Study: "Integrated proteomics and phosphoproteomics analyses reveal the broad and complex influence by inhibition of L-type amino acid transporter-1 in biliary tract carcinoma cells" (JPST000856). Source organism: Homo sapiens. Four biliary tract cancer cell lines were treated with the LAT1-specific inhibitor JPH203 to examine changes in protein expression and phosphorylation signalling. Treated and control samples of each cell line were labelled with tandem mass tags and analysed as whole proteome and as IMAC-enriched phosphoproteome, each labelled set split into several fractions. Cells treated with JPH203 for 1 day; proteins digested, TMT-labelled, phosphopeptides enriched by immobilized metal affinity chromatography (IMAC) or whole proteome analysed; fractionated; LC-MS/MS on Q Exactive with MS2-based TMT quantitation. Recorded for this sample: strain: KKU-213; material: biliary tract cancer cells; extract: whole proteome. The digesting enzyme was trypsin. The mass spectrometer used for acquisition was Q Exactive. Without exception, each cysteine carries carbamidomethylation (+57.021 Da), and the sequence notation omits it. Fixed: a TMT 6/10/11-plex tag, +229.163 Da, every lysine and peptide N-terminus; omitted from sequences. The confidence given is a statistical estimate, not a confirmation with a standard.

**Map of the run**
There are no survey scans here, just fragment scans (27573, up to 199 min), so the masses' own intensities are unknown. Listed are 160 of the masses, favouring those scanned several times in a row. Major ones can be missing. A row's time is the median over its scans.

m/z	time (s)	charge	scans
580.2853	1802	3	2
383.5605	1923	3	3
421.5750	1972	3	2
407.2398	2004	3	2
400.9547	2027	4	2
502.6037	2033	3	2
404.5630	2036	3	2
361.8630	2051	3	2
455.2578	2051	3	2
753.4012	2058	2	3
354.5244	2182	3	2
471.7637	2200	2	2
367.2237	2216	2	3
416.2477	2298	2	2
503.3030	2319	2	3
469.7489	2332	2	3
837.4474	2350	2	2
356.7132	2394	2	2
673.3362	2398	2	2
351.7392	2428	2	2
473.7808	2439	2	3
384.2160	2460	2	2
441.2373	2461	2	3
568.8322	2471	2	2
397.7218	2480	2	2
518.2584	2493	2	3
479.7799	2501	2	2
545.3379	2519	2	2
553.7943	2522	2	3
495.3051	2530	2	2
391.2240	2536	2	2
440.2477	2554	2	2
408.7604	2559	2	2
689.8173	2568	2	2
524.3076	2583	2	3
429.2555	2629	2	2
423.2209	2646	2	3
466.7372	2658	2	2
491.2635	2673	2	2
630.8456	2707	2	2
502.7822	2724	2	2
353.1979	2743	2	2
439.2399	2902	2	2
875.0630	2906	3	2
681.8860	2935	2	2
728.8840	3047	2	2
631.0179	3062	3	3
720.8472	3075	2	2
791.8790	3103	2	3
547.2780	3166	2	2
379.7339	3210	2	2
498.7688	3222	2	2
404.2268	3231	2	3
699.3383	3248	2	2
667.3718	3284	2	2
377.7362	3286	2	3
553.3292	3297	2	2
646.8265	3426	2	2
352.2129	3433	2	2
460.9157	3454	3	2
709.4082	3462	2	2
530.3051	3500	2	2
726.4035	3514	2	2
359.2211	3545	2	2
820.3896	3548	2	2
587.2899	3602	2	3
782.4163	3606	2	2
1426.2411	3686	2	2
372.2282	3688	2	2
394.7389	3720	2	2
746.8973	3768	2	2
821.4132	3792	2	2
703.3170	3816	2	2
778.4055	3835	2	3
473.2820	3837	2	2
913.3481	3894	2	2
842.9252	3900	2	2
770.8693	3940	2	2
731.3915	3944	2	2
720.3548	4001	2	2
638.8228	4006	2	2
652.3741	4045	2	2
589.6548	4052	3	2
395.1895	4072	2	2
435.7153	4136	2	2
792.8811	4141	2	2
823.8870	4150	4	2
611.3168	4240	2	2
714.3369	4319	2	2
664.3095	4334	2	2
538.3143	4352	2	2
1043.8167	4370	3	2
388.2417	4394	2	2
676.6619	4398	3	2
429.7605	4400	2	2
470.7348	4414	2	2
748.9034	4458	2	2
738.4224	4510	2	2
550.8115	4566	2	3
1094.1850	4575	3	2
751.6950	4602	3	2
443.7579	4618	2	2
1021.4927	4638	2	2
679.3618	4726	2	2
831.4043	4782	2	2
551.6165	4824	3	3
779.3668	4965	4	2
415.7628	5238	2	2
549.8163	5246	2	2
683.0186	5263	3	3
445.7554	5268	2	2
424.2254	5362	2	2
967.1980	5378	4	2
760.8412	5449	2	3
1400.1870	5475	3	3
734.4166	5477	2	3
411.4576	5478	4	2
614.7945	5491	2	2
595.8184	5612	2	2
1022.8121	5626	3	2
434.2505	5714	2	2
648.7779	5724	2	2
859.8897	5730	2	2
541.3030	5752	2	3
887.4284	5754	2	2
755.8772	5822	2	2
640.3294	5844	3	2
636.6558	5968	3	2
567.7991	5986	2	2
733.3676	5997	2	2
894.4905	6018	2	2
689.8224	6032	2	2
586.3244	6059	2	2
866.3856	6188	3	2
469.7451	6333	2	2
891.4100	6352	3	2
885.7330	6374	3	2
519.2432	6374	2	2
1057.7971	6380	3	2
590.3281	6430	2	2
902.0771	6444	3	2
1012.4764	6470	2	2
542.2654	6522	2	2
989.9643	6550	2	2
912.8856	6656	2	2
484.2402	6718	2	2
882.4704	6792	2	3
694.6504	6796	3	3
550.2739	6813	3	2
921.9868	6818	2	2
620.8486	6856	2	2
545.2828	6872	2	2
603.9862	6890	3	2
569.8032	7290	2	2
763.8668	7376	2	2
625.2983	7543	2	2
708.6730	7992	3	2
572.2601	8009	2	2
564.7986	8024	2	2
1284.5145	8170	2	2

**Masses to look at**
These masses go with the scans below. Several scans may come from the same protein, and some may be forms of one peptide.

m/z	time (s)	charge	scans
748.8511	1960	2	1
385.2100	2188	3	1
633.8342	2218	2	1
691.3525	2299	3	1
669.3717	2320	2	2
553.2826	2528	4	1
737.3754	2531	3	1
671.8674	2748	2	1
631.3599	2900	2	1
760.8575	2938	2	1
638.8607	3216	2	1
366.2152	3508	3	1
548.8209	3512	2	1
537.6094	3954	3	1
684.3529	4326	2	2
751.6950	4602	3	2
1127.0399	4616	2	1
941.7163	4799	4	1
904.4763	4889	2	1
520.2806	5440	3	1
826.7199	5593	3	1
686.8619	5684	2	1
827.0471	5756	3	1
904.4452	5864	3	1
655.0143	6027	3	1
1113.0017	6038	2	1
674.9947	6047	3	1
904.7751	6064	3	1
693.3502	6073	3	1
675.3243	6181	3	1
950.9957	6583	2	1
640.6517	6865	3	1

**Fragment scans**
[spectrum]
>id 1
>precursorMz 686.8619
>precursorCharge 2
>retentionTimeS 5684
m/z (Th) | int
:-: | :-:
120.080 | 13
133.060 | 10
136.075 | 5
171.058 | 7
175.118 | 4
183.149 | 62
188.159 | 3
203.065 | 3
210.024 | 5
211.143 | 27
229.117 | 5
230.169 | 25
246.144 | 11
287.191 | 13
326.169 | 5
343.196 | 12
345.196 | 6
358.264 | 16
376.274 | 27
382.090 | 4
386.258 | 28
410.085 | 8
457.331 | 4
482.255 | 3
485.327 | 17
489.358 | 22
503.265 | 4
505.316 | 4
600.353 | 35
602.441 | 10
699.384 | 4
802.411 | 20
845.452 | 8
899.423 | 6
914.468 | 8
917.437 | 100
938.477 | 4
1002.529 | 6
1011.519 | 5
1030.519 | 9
Fragment annotation: y1 = 133.060; y2 = 246.144; y3 = 343.196; b1 = 287.191; b2 = 386.258; b3 = 485.327; b4 = 600.353; b6 = 802.411; b7 = 917.437; b8 = 1030.519; y2-NH3 = 229.117; y3-NH3 = 326.169; b7-H2O = 899.423; a2 = 358.264; a3 = 457.331; a8 = 1002.529; int LP-CO = 183.149; int DS = 203.065; int LP = 211.143; tag ion = 230.169
Candidates:
#1 GVVDSDDLPLN (prob. 99%)

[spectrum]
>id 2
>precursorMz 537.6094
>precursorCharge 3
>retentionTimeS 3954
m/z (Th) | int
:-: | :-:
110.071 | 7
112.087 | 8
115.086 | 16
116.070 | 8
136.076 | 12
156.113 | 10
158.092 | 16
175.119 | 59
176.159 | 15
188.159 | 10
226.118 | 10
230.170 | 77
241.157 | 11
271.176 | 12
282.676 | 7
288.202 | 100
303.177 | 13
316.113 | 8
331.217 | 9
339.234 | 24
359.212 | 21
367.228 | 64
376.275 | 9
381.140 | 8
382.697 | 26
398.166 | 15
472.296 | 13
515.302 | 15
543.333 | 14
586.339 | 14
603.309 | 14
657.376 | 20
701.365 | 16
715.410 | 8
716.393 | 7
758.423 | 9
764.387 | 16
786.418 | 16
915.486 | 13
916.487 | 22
Fragment annotation: y1 = 175.119; y2 = 288.202; y5 = 603.309; y6 = 716.393; b1 = 367.228; b5 = 764.387; b5(2+) = 382.697; y1-NH3 = 158.092; y2-NH3 = 271.176; a1 = 339.234; int PQ = 226.118; int AED = 316.113; int PQGD = 398.166; Imm-H = 110.071; Imm-R-NH3 = 112.087; tag ion = 230.170
Candidates:
#1 HPQGDMIAEDIR (prob. 99%)

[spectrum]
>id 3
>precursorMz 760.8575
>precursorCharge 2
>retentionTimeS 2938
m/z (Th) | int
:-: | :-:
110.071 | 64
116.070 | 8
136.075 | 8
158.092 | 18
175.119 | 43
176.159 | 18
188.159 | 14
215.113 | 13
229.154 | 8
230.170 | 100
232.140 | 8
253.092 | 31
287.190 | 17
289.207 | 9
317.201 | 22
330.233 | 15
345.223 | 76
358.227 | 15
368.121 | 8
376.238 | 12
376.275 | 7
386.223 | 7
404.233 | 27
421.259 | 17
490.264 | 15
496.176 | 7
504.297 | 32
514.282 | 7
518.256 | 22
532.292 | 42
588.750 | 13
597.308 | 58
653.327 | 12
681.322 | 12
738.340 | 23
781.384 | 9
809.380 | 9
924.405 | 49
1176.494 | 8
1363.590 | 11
Fragment annotation: y1 = 175.119; y2 = 232.140; y3 = 345.223; y5 = 597.308; b1 = 287.190; b2 = 358.227; b3 = 518.256; b4 = 681.322; b5 = 738.340; b6 = 809.380; b7 = 924.405; b9 = 1176.494; b9(2+) = 588.750; y1-NH3 = 158.092; y2-NH3 = 215.113; a2 = 330.233; a3 = 490.264; a4 = 653.327; a6 = 781.384; int DH = 253.092; int DHD = 368.121; Imm-H = 110.071; Imm-Y = 136.075; tag ion = 230.170
Candidates:
#1 GACYGADHDLGR (prob. 99%)

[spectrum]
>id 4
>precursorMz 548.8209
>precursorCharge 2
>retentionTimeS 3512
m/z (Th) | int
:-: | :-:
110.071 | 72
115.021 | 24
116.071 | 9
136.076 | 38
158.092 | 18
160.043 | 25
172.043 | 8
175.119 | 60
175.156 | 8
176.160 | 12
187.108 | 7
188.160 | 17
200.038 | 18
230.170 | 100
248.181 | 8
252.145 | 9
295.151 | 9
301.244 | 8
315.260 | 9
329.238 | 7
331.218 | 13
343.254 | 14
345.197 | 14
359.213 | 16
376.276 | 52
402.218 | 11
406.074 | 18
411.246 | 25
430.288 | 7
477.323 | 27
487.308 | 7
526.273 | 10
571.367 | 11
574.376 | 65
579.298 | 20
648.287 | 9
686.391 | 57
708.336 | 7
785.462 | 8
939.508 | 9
Fragment annotation: y1 = 175.119; y3 = 411.246; y4 = 526.273; b1 = 343.254; b3 = 571.367; b4 = 686.391; b5 = 785.462; y1-NH3 = 158.092; y2-NH3 = 295.151; a1 = 315.260; Imm-H = 110.071; tag ion = 230.170
Candidates:
#1 LIDDVHR (prob. 99%)

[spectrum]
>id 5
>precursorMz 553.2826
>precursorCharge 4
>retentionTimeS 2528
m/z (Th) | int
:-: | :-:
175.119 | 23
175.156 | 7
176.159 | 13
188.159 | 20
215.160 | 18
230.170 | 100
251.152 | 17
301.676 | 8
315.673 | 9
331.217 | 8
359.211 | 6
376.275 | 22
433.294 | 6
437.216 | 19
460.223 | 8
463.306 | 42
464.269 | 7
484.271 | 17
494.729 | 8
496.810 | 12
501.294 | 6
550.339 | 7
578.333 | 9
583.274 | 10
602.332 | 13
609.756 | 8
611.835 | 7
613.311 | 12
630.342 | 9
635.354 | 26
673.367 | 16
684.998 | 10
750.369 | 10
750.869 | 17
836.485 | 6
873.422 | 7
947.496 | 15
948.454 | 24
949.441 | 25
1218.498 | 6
Fragment annotation: y1 = 376.275; y2 = 463.306; y3 = 578.333; y4 = 635.354; y5(2+) = 496.810; y7(2+) = 611.835; b2 = 501.294; b2(2+) = 251.152; b3 = 630.342; b3(2+) = 315.673; b5 = 873.422; b5(2+) = 437.216; b6(2+) = 494.729; b8 = 1218.498; b8(2+) = 609.756; b11(3+) = 583.274; b2-NH3 = 484.271; b3-NH3 = 613.311; tag ion = 230.170
Candidates:
#1 RDEQDDDDKGDSK (prob. 99%)

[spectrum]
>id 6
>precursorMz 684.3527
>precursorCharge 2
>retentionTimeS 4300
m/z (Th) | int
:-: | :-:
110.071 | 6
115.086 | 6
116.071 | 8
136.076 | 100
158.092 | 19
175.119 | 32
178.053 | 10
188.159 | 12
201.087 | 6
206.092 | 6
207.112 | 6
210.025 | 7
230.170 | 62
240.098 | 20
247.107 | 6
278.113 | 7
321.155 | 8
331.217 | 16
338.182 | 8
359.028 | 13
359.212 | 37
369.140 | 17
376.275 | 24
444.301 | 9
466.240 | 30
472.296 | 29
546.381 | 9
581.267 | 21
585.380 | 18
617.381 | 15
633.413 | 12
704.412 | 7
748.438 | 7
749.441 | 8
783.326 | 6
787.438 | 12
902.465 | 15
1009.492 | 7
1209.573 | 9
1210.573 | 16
Fragment annotation: y1 = 175.119; y2 = 338.182; y3 = 466.240; y4 = 581.267; y6 = 783.326; y8 = 1009.492; b1 = 359.212; b2 = 472.296; b3 = 585.380; b5 = 787.438; b6 = 902.465; y1-NH3 = 158.092; y2-NH3 = 321.155; a1 = 331.217; a2 = 444.301; Imm-Y = 136.076; tag ion = 230.170
Candidates:
#1 ELISDN[+0.9840]QYR (prob. 99%)

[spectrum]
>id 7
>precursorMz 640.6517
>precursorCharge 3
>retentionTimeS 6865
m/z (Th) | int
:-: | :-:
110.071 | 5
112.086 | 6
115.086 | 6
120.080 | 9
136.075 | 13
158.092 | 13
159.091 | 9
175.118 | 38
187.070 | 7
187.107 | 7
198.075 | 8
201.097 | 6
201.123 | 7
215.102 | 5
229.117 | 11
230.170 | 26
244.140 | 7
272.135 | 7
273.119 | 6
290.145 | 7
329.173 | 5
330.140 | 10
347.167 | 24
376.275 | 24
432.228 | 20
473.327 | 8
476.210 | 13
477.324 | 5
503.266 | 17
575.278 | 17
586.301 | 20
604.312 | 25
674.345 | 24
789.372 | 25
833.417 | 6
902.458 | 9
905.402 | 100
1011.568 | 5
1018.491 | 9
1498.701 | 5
Fragment annotation: y1 = 175.118; y2 = 290.145; y3 = 347.167; y4 = 476.210; y5 = 575.278; y6 = 674.345; y7 = 789.372; y8 = 902.458; b2 = 432.228; b3 = 503.266; b4 = 604.312; b7 = 905.402; b8 = 1018.491; y1-NH3 = 158.092; y2-H2O = 272.135; y2-NH3 = 273.119; y3-NH3 = 330.140; b4-H2O = 586.301; int DA = 187.070; int DV-CO = 187.107; int DL-CO = 201.123; int DV = 215.102; int DL = 229.117; Imm-R-NH3 = 112.086; tag ion = 230.170
Candidates:
#1 SDATADDLIDVVEGN[+0.9840]R (prob. 99%)

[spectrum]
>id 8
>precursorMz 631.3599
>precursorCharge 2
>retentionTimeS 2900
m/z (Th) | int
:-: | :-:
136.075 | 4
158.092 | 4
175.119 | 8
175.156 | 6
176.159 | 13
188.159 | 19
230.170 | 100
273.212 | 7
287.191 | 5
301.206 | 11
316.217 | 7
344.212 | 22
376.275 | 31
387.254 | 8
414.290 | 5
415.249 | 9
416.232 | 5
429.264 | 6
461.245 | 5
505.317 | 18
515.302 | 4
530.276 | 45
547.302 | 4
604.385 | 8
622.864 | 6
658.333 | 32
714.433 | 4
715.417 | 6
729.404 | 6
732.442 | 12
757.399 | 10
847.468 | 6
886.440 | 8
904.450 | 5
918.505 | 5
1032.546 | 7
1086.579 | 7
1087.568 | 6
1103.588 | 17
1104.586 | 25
Fragment annotation: y1 = 376.275; y2 = 505.317; y3 = 604.385; y4 = 732.442; y5 = 847.468; y6 = 918.505; b1 = 344.212; b2 = 415.249; b3 = 530.276; b4 = 658.333; b5 = 757.399; b6 = 886.440; y4-H2O = 714.433; y4-NH3 = 715.417; a1 = 316.217; a2 = 387.254; a5 = 729.404; tag ion = 230.170
Candidates:
#1 NADQVEK (prob. 99%)

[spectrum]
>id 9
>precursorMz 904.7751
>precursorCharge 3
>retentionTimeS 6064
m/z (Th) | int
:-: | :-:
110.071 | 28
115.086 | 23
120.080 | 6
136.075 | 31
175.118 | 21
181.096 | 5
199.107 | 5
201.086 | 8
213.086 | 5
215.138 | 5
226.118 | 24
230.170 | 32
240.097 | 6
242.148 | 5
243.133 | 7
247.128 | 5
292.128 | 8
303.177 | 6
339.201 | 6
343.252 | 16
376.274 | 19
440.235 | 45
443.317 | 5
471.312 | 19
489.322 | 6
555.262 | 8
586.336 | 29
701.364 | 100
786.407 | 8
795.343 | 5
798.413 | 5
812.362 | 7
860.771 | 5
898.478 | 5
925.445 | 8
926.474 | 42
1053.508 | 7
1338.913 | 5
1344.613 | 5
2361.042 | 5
Fragment annotation: y1 = 175.118; y2 = 303.177; y3 = 440.235; y4 = 555.262; y6 = 812.362; y7 = 925.445; y8 = 1053.508; y10 = 1344.613; b1 = 343.252; b2 = 471.312; b3 = 586.336; b4 = 701.364; b5 = 798.413; b6 = 926.474; a2 = 443.317; a6 = 898.478; int EA = 201.086; int DP = 213.086; int LE-CO = 215.138; int PQ = 226.118; int QL = 242.148; int LE = 243.133; int YQ = 292.128; int PQL = 339.201; Imm-H = 110.071; Imm-Y = 136.075; tag ion = 230.170
Candidates:
#1 LQN[+0.9840]DPQLEAEYQQLQEDHQR (prob. 99%)

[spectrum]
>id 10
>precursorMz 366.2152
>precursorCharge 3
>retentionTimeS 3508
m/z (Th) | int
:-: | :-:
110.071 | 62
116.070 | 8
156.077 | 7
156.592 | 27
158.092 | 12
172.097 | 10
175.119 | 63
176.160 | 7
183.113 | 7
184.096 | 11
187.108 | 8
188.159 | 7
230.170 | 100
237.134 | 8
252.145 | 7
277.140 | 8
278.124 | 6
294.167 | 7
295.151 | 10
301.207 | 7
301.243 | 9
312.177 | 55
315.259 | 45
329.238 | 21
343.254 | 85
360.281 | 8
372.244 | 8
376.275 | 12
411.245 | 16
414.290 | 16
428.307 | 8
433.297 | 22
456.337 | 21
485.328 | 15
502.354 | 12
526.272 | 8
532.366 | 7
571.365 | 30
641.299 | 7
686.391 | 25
Same neutral mass as scan 4, in a different charge state and at about the same time. The peaks in common include scan 4's b1, b3, b4, y1, y3 and y4.
Fragment annotation: y1 = 175.119; y2 = 312.177; y2(2+) = 156.592; y3 = 411.245; y4 = 526.272; y5 = 641.299; b1 = 343.254; b2 = 456.337; b3 = 571.365; b4 = 686.391; y1-NH3 = 158.092; y2-H2O = 294.167; y2-NH3 = 295.151; a1 = 315.259; int VH = 237.134; Imm-H = 110.071; tag ion = 230.170
Candidates:
#1 LIDDVHR (prob. 99%)

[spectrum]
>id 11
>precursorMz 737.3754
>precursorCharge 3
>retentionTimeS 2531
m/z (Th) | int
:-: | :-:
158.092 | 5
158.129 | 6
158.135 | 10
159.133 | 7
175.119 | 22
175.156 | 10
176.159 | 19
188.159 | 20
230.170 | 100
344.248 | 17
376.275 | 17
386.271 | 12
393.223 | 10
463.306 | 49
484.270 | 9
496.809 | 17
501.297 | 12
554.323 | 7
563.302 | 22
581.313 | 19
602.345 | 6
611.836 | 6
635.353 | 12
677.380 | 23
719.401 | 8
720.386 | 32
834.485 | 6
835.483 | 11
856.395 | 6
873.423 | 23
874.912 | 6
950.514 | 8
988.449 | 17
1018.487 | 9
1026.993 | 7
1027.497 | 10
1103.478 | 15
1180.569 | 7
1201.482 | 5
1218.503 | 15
The same neutral mass as scan 5, in a different charge state and at about the same time. The peaks in common include scan 5's b2, b5, b8, y1, y2, y4, y5(2+) and y7(2+).
Fragment annotation: y1 = 376.275; y2 = 463.306; y4 = 635.353; y5(2+) = 496.809; y6(2+) = 554.323; y7(2+) = 611.836; b1 = 386.271; b2 = 501.297; b5 = 873.423; b6 = 988.449; b7 = 1103.478; b8 = 1218.503; b2-NH3 = 484.270; b5-NH3 = 856.395; b8-NH3 = 1201.482; a3 = 602.345; tag ion = 230.170
Candidates:
#1 RDEQDDDDKGDSK (prob. 99%)

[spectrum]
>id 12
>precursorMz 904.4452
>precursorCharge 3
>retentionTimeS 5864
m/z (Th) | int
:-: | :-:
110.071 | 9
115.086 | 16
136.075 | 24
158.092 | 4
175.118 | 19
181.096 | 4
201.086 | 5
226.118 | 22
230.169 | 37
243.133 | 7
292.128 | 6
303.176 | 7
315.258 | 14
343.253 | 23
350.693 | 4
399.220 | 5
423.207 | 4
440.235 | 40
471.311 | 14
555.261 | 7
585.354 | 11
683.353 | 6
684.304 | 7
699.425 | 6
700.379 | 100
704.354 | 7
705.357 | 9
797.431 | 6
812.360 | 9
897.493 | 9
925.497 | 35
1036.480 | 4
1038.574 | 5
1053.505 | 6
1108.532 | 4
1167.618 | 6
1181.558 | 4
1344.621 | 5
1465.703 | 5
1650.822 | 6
Against scan 9, this peptide measures about 0.99 Da lighter. The peaks in common include that scan's b2, y1, y2, y3, y4, y6, y8 and y10. Moved by the same mass: that scan's b3 to 585.354, b4 to 700.379, b5 to 797.431, b6 to 925.497.
Fragment annotation: y1 = 175.118; y2 = 303.176; y3 = 440.235; y4 = 555.261; y5 = 684.304; y6 = 812.360; y8 = 1053.505; y9 = 1181.558; y10 = 1344.621; b1 = 343.253; b2 = 471.311; b3 = 585.354; b4 = 700.379; b5 = 797.431; b6 = 925.497; b7 = 1038.574; b8 = 1167.618; y1-NH3 = 158.092; y3-NH3 = 423.207; y8-NH3 = 1036.480; b4-NH3 = 683.353; a1 = 315.258; a6 = 897.493; int EA = 201.086; int PQ = 226.118; int LE = 243.133; int YQ = 292.128; Imm-H = 110.071; Imm-Y = 136.075; tag ion = 230.169
Candidates:
#1 LQNDPQLEAEYQQLQEDHQR (prob. 99%)

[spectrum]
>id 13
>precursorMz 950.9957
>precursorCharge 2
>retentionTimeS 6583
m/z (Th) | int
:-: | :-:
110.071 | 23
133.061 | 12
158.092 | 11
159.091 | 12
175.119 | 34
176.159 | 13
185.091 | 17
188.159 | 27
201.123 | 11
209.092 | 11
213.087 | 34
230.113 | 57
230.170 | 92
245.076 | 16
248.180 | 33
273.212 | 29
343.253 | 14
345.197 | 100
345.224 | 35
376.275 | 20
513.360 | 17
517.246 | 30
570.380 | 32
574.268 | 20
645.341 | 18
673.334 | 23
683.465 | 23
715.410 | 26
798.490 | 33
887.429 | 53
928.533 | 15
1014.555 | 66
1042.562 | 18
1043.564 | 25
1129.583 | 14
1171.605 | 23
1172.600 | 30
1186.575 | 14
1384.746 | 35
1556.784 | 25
Fragment annotation: y1 = 175.119; y3 = 345.224; y6 = 715.410; y9 = 1014.555; y10 = 1129.583; y13 = 1384.746; b1 = 345.197; b3 = 517.246; b4 = 574.268; b5 = 673.334; b7 = 887.429; b10 = 1186.575; y1-NH3 = 158.092; a5 = 645.341; tag ion = 230.170
Candidates:
#1 N[+0.9840]GDGVVDIGELQEGLR (prob. 99%)

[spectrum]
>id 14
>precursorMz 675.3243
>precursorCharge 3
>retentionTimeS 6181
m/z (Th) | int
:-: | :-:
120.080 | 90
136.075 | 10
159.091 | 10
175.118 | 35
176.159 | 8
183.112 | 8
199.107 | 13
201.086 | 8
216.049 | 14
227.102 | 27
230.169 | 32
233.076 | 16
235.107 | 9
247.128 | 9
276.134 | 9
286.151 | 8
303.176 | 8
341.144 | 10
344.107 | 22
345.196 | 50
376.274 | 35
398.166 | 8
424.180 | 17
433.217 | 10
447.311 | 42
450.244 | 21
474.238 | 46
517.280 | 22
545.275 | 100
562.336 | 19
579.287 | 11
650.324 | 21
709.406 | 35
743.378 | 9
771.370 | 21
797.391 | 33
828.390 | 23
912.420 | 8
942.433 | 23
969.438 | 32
Fragment annotation: y1 = 175.118; y2 = 303.176; y3 = 450.244; y4 = 579.287; y5 = 650.324; y6 = 797.391; y7 = 912.420; y8 = 969.438; b1 = 345.196; b2 = 474.238; b3 = 545.275; b5 = 771.370; b6 = 828.390; b7 = 942.433; y2-NH3 = 286.151; y3-NH3 = 433.217; a3 = 517.280; a5 = 743.378; int PE-CO = 199.107; int EA = 201.086; int PE = 227.102; int FQ = 276.134; int PEGN = 398.166; Imm-F = 120.080; tag ion = 230.169
Candidates:
#1 N[+0.9840]EAPEGNLGDFAEFQR (prob. 99%)

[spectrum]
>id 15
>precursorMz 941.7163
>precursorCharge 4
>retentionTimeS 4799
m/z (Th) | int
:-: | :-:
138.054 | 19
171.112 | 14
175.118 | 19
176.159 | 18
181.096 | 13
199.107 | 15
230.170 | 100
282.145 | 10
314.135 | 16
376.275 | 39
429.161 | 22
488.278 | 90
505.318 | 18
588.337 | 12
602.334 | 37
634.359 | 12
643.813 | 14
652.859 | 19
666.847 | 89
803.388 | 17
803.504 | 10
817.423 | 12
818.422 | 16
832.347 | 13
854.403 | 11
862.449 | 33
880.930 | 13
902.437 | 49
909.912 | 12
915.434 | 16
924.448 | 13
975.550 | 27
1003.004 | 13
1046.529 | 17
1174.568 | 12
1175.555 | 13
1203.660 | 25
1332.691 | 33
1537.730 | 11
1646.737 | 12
Fragment annotation: y1 = 376.275; y2 = 505.318; y3 = 634.359; y5 = 862.449; y13(2+) = 803.388; y15(2+) = 902.437; y22(3+) = 854.403; b3 = 803.504; b5 = 975.550; b5(2+) = 488.278; b7 = 1203.660; b7(2+) = 602.334; b8 = 1332.691; b12(2+) = 880.930; b13(2+) = 924.448; b13-H2O(2+) = 915.434; int PT-CO = 171.112; int PT-H2O = 181.096; int PT = 199.107; int PTD = 314.135; int PTDD = 429.161; tag ion = 230.170
Candidates:
#1 SKEGDVEEPTDDSLPTTGDAGGREPMEEK (prob. 90%)

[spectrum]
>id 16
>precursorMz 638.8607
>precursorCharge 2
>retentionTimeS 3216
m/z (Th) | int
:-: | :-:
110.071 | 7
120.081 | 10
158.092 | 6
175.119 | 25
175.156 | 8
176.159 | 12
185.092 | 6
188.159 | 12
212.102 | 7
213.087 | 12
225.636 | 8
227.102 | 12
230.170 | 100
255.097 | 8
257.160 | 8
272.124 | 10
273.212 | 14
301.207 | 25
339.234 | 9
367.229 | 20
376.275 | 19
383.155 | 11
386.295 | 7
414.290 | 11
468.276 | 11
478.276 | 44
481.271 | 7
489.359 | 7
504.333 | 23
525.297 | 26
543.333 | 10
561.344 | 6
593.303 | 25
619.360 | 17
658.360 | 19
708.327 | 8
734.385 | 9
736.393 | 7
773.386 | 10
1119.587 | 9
Fragment annotation: y1 = 376.275; y2 = 504.333; y3 = 619.360; y4 = 734.385; b1 = 301.207; b2 = 414.290; b3 = 543.333; b4 = 658.360; b5 = 773.386; a1 = 273.212; a2 = 386.295; tag ion = 230.170
Candidates:
#1 ALEN[+0.9840]DQK (prob. 99%)

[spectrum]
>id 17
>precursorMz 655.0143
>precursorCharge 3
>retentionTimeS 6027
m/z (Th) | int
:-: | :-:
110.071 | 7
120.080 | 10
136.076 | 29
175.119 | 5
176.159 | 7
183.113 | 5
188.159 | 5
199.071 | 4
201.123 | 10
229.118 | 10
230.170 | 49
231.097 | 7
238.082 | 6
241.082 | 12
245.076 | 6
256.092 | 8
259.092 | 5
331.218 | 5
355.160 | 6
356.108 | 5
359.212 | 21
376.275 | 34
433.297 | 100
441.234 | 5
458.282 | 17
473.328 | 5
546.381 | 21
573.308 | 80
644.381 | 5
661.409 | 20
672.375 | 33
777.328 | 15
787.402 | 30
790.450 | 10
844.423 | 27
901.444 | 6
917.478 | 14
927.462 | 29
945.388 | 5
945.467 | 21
Fragment annotation: y1 = 376.275; y2 = 433.297; y3 = 546.381; y4 = 661.409; y5 = 790.450; b1 = 359.212; b2 = 458.282; b3 = 573.308; b4 = 672.375; b5 = 787.402; b6 = 844.423; b7 = 945.467; y4-NH3 = 644.381; b7-H2O = 927.462; a1 = 331.218; a7 = 917.478; int TV-H2O = 183.113; int TV = 201.123; int VE = 229.118; int EE-CO = 231.097; int EE-H2O = 241.082; int ED = 245.076; int EE = 259.092; tag ion = 230.170
Candidates:
#1 EVDVDGTVEEDLGK (prob. 99%)

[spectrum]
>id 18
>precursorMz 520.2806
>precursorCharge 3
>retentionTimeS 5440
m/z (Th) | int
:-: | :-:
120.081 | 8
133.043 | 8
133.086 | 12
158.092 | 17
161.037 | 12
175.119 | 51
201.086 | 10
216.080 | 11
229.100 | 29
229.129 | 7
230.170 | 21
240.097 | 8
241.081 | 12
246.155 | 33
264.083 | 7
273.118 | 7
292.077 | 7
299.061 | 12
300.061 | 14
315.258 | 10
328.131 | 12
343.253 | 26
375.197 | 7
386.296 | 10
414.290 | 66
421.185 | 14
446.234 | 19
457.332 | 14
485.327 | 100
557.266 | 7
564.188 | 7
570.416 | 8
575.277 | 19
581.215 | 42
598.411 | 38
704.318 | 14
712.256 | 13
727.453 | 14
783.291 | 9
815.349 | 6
Fragment annotation: y1 = 175.119; y2 = 246.155; y3 = 375.197; y4 = 446.234; y5 = 575.277; y6 = 704.318; b1 = 343.253; b2 = 414.290; b3 = 485.327; b4 = 598.411; b5 = 727.453; y1-NH3 = 158.092; y2-NH3 = 229.129; y5-H2O = 557.266; y7-NH3 = 815.349; a1 = 315.258; a2 = 386.296; a3 = 457.332; a4 = 570.416; int EA = 201.086; tag ion = 230.170
Candidates:
#1 LAALEQEEAEAR (prob. 99%)

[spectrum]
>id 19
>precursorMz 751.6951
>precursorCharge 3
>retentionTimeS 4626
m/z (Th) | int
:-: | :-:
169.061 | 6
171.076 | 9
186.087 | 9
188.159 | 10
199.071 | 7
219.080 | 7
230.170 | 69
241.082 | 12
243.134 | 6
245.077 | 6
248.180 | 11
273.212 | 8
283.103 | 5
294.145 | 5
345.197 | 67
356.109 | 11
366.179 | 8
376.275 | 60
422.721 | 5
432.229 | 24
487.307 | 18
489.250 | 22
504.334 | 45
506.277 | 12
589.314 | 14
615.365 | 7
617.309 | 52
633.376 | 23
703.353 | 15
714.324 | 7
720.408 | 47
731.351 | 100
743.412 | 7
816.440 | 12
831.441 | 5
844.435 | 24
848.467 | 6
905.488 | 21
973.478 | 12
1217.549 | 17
Fragment annotation: y1 = 376.275; y2 = 504.334; y3 = 633.376; y4 = 720.408; y5 = 848.467; y6 = 905.488; b1 = 345.197; b2 = 432.229; b3 = 489.250; b4 = 617.309; b5 = 731.351; b6 = 844.435; b7 = 973.478; b9 = 1217.549; y2-NH3 = 487.307; y3-H2O = 615.365; y5-NH3 = 831.441; b5-NH3 = 714.324; a4 = 589.314; a5 = 703.353; a6 = 816.440; int GQ = 186.087; int LE = 243.134; int ED = 245.077; tag ion = 230.170
Candidates:
#1 N[+0.9840]SGQNLEEDMGQSEQK (prob. 99%)

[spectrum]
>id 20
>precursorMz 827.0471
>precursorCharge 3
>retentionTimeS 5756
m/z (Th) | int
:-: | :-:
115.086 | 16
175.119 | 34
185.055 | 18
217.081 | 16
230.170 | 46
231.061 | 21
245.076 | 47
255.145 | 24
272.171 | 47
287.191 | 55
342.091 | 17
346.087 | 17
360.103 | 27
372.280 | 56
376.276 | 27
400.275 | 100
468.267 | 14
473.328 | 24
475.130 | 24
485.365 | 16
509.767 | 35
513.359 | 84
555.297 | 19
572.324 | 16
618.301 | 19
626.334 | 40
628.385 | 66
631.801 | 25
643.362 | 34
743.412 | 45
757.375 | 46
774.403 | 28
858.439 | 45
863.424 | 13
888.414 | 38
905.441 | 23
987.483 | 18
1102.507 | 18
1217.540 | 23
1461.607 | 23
Fragment annotation: y1 = 175.119; y2 = 272.171; y5 = 572.324; y6 = 643.362; y7 = 774.403; y8 = 905.441; y9(2+) = 509.767; y11(2+) = 631.801; b1 = 287.191; b2 = 400.275; b3 = 513.359; b4 = 628.385; b5 = 743.412; b6 = 858.439; b7 = 987.483; b8 = 1102.507; b9 = 1217.540; b11 = 1461.607; y2-NH3 = 255.145; y4-NH3 = 468.267; y5-NH3 = 555.297; y6-NH3 = 626.334; y7-NH3 = 757.375; y8-NH3 = 888.414; a2 = 372.280; a3 = 485.365; int DE-CO = 217.081; int N[+0.9840]D = 231.061; int DE = 245.076; int DDE-H2O = 342.091; int N[+0.9840]DD = 346.087; int DDE = 360.103; int N[+0.9840]DDE = 475.130; tag ion = 230.170
Candidates:
#1 GIIN[+0.9840]DDEDDEDLMMASGRPR (prob. 99%)

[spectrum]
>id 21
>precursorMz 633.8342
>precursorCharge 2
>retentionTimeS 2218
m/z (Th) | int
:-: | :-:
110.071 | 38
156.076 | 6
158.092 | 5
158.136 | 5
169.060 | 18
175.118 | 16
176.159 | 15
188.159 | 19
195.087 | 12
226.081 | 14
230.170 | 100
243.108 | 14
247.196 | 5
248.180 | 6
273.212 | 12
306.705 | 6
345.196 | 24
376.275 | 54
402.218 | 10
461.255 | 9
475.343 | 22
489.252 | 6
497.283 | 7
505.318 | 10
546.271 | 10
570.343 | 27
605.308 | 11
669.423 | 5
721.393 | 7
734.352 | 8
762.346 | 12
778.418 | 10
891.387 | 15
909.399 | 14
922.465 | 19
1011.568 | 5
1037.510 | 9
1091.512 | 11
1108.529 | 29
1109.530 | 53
Fragment annotation: y1 = 376.275; y2 = 505.318; y4 = 721.393; y5 = 778.418; y7 = 922.465; b1 = 345.196; b2 = 402.218; b3 = 489.252; b4 = 546.271; b6 = 762.346; b7 = 891.387; a3 = 461.255; a6 = 734.352; tag ion = 230.170
Candidates:
#1 DGSGSEEK (prob. 99%)

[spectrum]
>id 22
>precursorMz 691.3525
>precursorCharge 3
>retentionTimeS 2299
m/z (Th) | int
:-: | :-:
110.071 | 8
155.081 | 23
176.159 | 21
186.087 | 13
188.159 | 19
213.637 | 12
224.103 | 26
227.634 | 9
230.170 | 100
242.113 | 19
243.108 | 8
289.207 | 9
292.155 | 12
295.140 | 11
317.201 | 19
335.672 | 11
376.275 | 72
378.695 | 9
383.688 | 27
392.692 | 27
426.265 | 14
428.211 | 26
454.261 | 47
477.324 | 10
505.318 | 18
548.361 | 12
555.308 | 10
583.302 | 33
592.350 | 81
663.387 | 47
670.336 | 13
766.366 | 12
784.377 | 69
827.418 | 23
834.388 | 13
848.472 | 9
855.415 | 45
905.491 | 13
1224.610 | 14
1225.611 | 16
Fragment annotation: y1 = 376.275; y2 = 505.318; y3 = 592.350; y4 = 663.387; y6 = 848.472; y7 = 905.491; b1 = 317.201; b2 = 454.261; b2(2+) = 227.634; b3 = 583.302; b3(2+) = 292.155; b4 = 670.336; b4(2+) = 335.672; b5 = 784.377; b5(2+) = 392.692; b6 = 855.415; b6(2+) = 428.211; b5-H2O = 766.366; b5-H2O(2+) = 383.688; a1 = 289.207; a2 = 426.265; a3 = 555.308; a6 = 827.418; int PG = 155.081; int NA = 186.087; int PGS-H2O = 224.103; int PGS = 242.113; int GGQ = 243.108; Imm-H = 110.071; tag ion = 230.170
Candidates:
#1 SHESNAPGSAGGQASEK (prob. 99%)

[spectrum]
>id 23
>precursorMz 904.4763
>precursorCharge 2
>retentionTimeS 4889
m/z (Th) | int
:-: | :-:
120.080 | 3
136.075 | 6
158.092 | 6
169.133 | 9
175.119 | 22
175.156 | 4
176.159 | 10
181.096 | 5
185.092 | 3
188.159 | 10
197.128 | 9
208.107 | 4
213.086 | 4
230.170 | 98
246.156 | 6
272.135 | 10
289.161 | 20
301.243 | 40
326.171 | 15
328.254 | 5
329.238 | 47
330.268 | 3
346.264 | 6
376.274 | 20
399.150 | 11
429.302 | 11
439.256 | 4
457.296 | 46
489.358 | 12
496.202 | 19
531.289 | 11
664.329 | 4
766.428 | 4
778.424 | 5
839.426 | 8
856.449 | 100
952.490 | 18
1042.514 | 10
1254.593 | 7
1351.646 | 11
Fragment annotation: y1 = 175.119; y2 = 289.161; y4 = 531.289; y7 = 856.449; y9 = 1042.514; y11 = 1254.593; y12 = 1351.646; b1 = 329.238; b2 = 457.296; b5 = 766.428; b7 = 952.490; y1-NH3 = 158.092; y2-NH3 = 272.135; y7-NH3 = 839.426; a1 = 301.243; a2 = 429.302; int PV-CO = 169.133; int PD-CO = 185.092; int PV = 197.128; int PD = 213.086; int PVE = 326.171; int PDAD = 399.150; int PVEI = 439.256; int PPDAD = 496.202; tag ion = 230.170
Candidates:
#1 VQPPDADPVEIENR (prob. 99%)

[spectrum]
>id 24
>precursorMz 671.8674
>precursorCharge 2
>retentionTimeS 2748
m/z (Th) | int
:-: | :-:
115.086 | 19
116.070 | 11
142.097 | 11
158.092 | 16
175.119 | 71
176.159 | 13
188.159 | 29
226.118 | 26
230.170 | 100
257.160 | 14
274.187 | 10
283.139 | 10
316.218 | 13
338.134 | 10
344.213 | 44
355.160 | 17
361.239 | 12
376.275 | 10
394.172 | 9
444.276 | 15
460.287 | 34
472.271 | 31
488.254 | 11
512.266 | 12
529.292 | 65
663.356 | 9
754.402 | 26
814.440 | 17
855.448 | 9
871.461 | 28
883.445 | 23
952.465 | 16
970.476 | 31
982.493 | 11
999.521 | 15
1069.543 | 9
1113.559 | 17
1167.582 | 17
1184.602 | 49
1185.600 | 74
Fragment annotation: y1 = 175.119; y2 = 274.187; y4 = 460.287; y7 = 814.440; y8 = 871.461; y9 = 999.521; b1 = 344.213; b2 = 472.271; b3 = 529.292; b5 = 754.402; b6 = 883.445; b7 = 970.476; b8 = 1069.543; y1-NH3 = 158.092; y2-NH3 = 257.160; y9-NH3 = 982.493; b3-NH3 = 512.266; b7-H2O = 952.465; a1 = 316.218; a2 = 444.276; a6 = 855.448; p-NH3(2+) = 663.356; int PQ = 226.118; int QGP = 283.139; int PQE = 355.160; tag ion = 230.170
Candidates:
#1 NQGPQESVVR (prob. 99%)

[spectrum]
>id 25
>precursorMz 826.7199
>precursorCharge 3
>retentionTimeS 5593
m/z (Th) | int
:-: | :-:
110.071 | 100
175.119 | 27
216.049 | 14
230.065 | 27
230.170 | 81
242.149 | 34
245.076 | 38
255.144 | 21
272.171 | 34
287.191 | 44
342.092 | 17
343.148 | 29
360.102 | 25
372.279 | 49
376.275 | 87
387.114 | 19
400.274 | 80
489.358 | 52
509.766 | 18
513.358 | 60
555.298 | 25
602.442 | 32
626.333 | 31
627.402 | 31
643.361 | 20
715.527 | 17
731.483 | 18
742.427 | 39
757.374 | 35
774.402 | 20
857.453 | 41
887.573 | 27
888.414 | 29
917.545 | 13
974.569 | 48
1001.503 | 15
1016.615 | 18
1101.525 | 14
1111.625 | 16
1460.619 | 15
Compared with scan 20, the neutral mass is about 0.98 Da lighter. The peaks in common include that scan's b1, b2, b3, y1, y2, y6, y7 and y9(2+). Shifted by that mass: scan 20's b4 to 627.402, b5 to 742.427, b6 to 857.453, b8 to 1101.525, b11 to 1460.619.
Fragment annotation: y1 = 175.119; y2 = 272.171; y6 = 643.361; y7 = 774.402; y9(2+) = 509.766; b1 = 287.191; b2 = 400.274; b3 = 513.358; b4 = 627.402; b5 = 742.427; b6 = 857.453; b8 = 1101.525; b11 = 1460.619; y2-NH3 = 255.144; y5-NH3 = 555.298; y6-NH3 = 626.333; y7-NH3 = 757.374; y8-NH3 = 888.414; y9-NH3 = 1001.503; a2 = 372.279; int DE = 245.076; int DDE-H2O = 342.092; int DDE = 360.102; tag ion = 230.170
Candidates:
#1 GIINDDEDDEDLMMASGRPR (prob. 99%)

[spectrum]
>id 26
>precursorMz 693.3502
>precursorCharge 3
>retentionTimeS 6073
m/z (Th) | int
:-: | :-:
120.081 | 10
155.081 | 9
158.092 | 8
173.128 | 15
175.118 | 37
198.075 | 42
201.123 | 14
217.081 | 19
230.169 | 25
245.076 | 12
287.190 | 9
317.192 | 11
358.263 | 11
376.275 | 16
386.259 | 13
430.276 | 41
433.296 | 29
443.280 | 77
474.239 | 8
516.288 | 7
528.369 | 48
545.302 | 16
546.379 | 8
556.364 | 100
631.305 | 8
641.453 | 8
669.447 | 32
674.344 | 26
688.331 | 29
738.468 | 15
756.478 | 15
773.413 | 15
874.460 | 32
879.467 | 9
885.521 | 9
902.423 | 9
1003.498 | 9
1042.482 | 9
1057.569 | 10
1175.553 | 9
Against scan 17, this peptide measures about 115.01 Da heavier. Recurring here: scan 17's y1, y2 and y3. Shifted by that mass: that scan's b3 to 688.331 (b4 here), b5 to 902.423 (b6 here).
Fragment annotation: y1 = 376.275; y2 = 433.296; y3 = 546.379; b2 = 474.239; b4 = 688.331; b6 = 902.423; y1-H2O = 358.263; y3-H2O = 528.369; b8-H2O = 1042.482; tag ion = 230.169
Candidates:
#1 DEVDVDGTVEEDLGK (prob. 75%)
#2 another sequence or form (prob. 25%)

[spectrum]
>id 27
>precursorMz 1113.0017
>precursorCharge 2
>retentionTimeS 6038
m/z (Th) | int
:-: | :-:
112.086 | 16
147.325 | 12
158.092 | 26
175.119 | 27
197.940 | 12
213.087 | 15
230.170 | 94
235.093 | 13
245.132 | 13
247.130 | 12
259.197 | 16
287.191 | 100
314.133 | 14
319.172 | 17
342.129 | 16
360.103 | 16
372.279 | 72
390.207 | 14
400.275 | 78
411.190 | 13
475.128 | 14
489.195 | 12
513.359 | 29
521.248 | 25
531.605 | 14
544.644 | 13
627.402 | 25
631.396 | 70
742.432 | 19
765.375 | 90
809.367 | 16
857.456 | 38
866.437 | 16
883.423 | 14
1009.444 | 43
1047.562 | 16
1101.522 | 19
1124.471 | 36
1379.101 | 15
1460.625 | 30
Compared with scan 25, this peptide measures about 253.15 Da lighter. Recurring here: scan 25's b2, b3, b4, b5, b6, b8, b11 and y1. Shifted by that mass: scan 25's y6 to 390.207 (y4 here), y7 to 521.248 (y5 here).
Fragment annotation: y1 = 175.119; y3 = 319.172; y4 = 390.207; y5 = 521.248; y7 = 765.375; y9 = 1009.444; y10 = 1124.471; b1 = 287.191; b2 = 400.275; b3 = 513.359; b4 = 627.402; b5 = 742.432; b6 = 857.456; b8 = 1101.522; b11 = 1460.625; y1-NH3 = 158.092; a1 = 259.197; a2 = 372.279; int LM = 245.132; int DDE = 360.103; int DDED = 475.128; Imm-R-NH3 = 112.086; tag ion = 230.170
Candidates:
#1 GIINDDEDDEDLMMASGR (prob. 99%)

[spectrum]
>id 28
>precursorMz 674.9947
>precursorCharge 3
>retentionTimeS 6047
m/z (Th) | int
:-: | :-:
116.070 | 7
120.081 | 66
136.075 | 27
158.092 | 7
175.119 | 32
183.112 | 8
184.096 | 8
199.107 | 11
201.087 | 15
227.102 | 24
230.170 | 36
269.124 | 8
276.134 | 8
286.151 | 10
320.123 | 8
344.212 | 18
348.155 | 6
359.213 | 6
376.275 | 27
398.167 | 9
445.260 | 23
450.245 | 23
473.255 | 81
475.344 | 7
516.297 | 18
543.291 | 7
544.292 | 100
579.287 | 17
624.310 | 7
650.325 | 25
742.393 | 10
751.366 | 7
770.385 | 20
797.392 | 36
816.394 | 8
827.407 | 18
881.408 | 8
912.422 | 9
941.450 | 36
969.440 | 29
Against scan 14, this peptide measures about 0.99 Da lighter. Shared peaks include that scan's y1, y3, y4, y5, y6, y7 and y8. Shifted by that mass: scan 14's b1 to 344.212, b2 to 473.255, b3 to 544.292, b5 to 770.385, b6 to 827.407.
Fragment annotation: y1 = 175.119; y3 = 450.245; y4 = 579.287; y5 = 650.325; y6 = 797.392; y7 = 912.422; y8 = 969.440; b1 = 344.212; b2 = 473.255; b3 = 544.292; b5 = 770.385; b6 = 827.407; b7 = 941.450; y1-NH3 = 158.092; y2-NH3 = 286.151; a2 = 445.260; a3 = 516.297; a5 = 742.393; int PE-CO = 199.107; int EA = 201.087; int PE = 227.102; int FQ = 276.134; int GDF = 320.123; int FAE = 348.155; int PEGN = 398.167; Imm-F = 120.081; tag ion = 230.170
Candidates:
#1 NEAPEGNLGDFAEFQR (prob. 99%)

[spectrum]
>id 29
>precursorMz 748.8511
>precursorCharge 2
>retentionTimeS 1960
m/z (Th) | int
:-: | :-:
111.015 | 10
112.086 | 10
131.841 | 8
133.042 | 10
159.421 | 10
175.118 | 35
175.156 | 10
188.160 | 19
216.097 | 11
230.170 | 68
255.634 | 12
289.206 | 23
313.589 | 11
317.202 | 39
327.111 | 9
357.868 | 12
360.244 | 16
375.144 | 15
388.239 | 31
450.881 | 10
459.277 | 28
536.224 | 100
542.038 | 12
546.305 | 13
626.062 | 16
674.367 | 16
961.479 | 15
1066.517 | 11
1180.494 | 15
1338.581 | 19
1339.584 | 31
Fragment annotation: y1 = 175.118; y5 = 536.224; y12 = 1180.494; b1 = 317.202; b2 = 388.239; b3 = 459.277; b4 = 546.305; b5 = 674.367; b8 = 961.479; y3-NH3 = 375.144; a1 = 289.206; a2 = 360.244; int SQ = 216.097; Imm-R-NH3 = 112.086; Imm-C(cam) = 133.042; tag ion = 230.170
Candidates:
#1 SAASQTADGSGCR (prob. 99%)

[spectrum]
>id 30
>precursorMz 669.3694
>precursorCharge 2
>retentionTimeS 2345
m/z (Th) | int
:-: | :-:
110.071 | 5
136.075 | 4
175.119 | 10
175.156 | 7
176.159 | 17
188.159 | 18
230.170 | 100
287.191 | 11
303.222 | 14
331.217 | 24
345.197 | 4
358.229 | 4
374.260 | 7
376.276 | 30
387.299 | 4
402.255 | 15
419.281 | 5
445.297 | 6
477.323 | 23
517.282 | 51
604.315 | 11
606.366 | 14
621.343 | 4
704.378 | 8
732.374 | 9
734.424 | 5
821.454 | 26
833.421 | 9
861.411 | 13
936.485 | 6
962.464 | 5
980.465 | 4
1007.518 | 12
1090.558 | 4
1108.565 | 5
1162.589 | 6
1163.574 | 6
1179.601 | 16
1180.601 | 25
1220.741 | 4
Fragment annotation: y1 = 376.276; y2 = 477.323; y3 = 606.366; y4 = 734.424; y5 = 821.454; y6 = 936.485; y7 = 1007.518; b1 = 331.217; b2 = 402.255; b3 = 517.282; b4 = 604.315; b5 = 732.374; b6 = 861.411; b7 = 962.464; a1 = 303.222; a2 = 374.260; a5 = 704.378; a6 = 833.421; tag ion = 230.170
Candidates:
#1 TADSQETK (prob. 99%)

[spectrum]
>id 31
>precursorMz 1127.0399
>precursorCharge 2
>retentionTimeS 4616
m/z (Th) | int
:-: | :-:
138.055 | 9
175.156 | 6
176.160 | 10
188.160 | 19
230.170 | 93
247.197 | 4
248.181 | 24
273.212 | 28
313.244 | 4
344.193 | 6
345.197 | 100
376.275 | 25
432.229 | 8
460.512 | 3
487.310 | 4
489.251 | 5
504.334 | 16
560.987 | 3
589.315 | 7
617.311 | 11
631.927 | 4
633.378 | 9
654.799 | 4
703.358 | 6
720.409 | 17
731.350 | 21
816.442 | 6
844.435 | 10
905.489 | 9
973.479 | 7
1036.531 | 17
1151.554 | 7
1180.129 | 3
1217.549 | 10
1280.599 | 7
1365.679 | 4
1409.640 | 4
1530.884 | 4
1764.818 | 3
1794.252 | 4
The same neutral mass as scan 19, at another charge and at about the same time. Recurring here: scan 19's b6, b7, b9, y1, y2, y3, y4 and y6.
Fragment annotation: y1 = 376.275; y2 = 504.334; y3 = 633.378; y4 = 720.409; y6 = 905.489; y7 = 1036.531; y8 = 1151.554; y9 = 1280.599; y10 = 1409.640; y13 = 1764.818; b1 = 345.197; b2 = 432.229; b3 = 489.251; b4 = 617.311; b5 = 731.350; b6 = 844.435; b7 = 973.479; b9 = 1217.549; y2-NH3 = 487.310; a4 = 589.315; a5 = 703.358; a6 = 816.442; tag ion = 230.170
Candidates:
#1 N[+0.9840]SGQNLEEDMGQSEQK (prob. 99%)

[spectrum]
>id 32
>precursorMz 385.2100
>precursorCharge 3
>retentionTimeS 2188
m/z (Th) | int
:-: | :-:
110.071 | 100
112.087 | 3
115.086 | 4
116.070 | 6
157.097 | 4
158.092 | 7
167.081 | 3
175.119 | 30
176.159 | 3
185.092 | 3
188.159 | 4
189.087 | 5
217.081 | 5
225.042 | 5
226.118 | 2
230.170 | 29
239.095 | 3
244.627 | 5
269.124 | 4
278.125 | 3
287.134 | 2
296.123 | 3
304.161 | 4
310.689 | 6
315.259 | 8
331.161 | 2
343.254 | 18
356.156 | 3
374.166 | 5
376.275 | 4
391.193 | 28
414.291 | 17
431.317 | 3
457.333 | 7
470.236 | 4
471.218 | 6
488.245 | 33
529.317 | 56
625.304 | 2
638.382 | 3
Fragment annotation: y1 = 175.119; y2 = 304.161; y3 = 391.193; y4 = 488.245; y4(2+) = 244.627; y5 = 625.304; b1 = 343.254; b2 = 414.291; b3 = 529.317; y1-NH3 = 158.092; y2-NH3 = 287.134; y3-NH3 = 374.166; y4-H2O = 470.236; y4-NH3 = 471.218; a1 = 315.259; int PS-CO = 157.097; int PS-H2O = 167.081; int PS = 185.092; int SE-CO = 189.087; int SE = 217.081; Imm-H = 110.071; Imm-R-NH3 = 112.087; tag ion = 230.170
Candidates:
#1 LADHPSER (prob. 99%)

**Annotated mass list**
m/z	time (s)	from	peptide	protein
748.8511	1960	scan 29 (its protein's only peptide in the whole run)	SAASQTADGSGCR	RAPGEF1 (rests on one peptide)
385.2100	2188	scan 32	LADHPSER	MIDEAS
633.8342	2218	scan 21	DGSGSEEK	MIDEAS
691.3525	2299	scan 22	SHESNAPGSAGGQASEK	MIDEAS
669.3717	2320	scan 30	TADSQETK	MCM3
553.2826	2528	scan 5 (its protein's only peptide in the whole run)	RDEQDDDDKGDSK	GOLPH3 (rests on one peptide)
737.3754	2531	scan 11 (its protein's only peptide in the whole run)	RDEQDDDDKGDSK	GOLPH3 (rests on one peptide)
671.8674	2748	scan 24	NQGPQESVVR	PPL
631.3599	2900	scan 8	NADQVEK	PPL
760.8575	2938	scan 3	GACYGADHDLGR	RETSAT
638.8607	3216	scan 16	ALEN[+0.9840]DQK	EXOSC9
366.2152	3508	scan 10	LIDDVHR	SRPRA
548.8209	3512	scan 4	LIDDVHR	SRPRA
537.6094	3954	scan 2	HPQGDMIAEDIR	PPL
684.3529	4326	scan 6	ELISDN[+0.9840]QYR	MCM3
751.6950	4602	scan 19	N[+0.9840]SGQNLEEDMGQSEQK	GRPEL1
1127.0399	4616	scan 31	N[+0.9840]SGQNLEEDMGQSEQK	GRPEL1
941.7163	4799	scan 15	SKEGDVEEPTDDSLPTTGDAGGREPMEEK	GTF3C4
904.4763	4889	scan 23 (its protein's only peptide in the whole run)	VQPPDADPVEIENR	POLR3F (rests on one peptide)
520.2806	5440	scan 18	LAALEQEEAEAR	PPL
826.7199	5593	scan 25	GIINDDEDDEDLMMASGRPR	WDHD1
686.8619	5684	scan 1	GVVDSDDLPLN	HSP90B1
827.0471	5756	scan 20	GIIN[+0.9840]DDEDDEDLMMASGRPR	WDHD1
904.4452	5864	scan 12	LQNDPQLEAEYQQLQEDHQR	PPL
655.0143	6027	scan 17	EVDVDGTVEEDLGK	HSP90B1
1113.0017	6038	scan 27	GIINDDEDDEDLMMASGR	WDHD1
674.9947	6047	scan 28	NEAPEGNLGDFAEFQR	GTF3C4
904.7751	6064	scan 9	LQN[+0.9840]DPQLEAEYQQLQEDHQR	PPL
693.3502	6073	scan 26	DEVDVDGTVEEDLGK (uncertain)	HSP90B1, if the peptide is right
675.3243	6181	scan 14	N[+0.9840]EAPEGNLGDFAEFQR	GTF3C4
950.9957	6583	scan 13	N[+0.9840]GDGVVDIGELQEGLR	SLC25A24
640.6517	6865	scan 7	SDATADDLIDVVEGN[+0.9840]R	DRG1

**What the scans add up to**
- Scans 1 and 17: 2 peptides of Endoplasmin (HSP90B1, P14625). These scans cover residues 24-37 and 435-445 of its 803 residues. Scan 26 may belong here too.
- Scans 2, 8, 9, 12, 18 and 24: 5 peptides of Periplakin (PPL, O60437). These scans cover residues 37-43, 97-108, 925-934, 1060-1079 and 1427-1438 of its 1756 residues.
- Scans 6 and 30: 2 peptides of DNA replication licensing factor MCM3 (MCM3, P25205). These scans cover residues 38-46 and 725-732 of its 808 residues.
- Scans 14, 15 and 28: 2 peptides of General transcription factor 3C polypeptide 4 (GTF3C4, Q9UKN8). These scans cover residues 226-241 and 640-668 of its 822 residues.
- Scans 20, 25 and 27: 2 peptides of WD repeat and HMG-box DNA-binding protein 1 (WDHD1, O75717). These scans cover residues 352-371 of its 1129 residues.
- Scans 21, 22 and 32: 3 peptides of Mitotic deacetylase-associated SANT domain protein (MIDEAS, Q6PJG2). These scans cover residues 484-491, 640-647 and 988-1004 of its 1045 residues.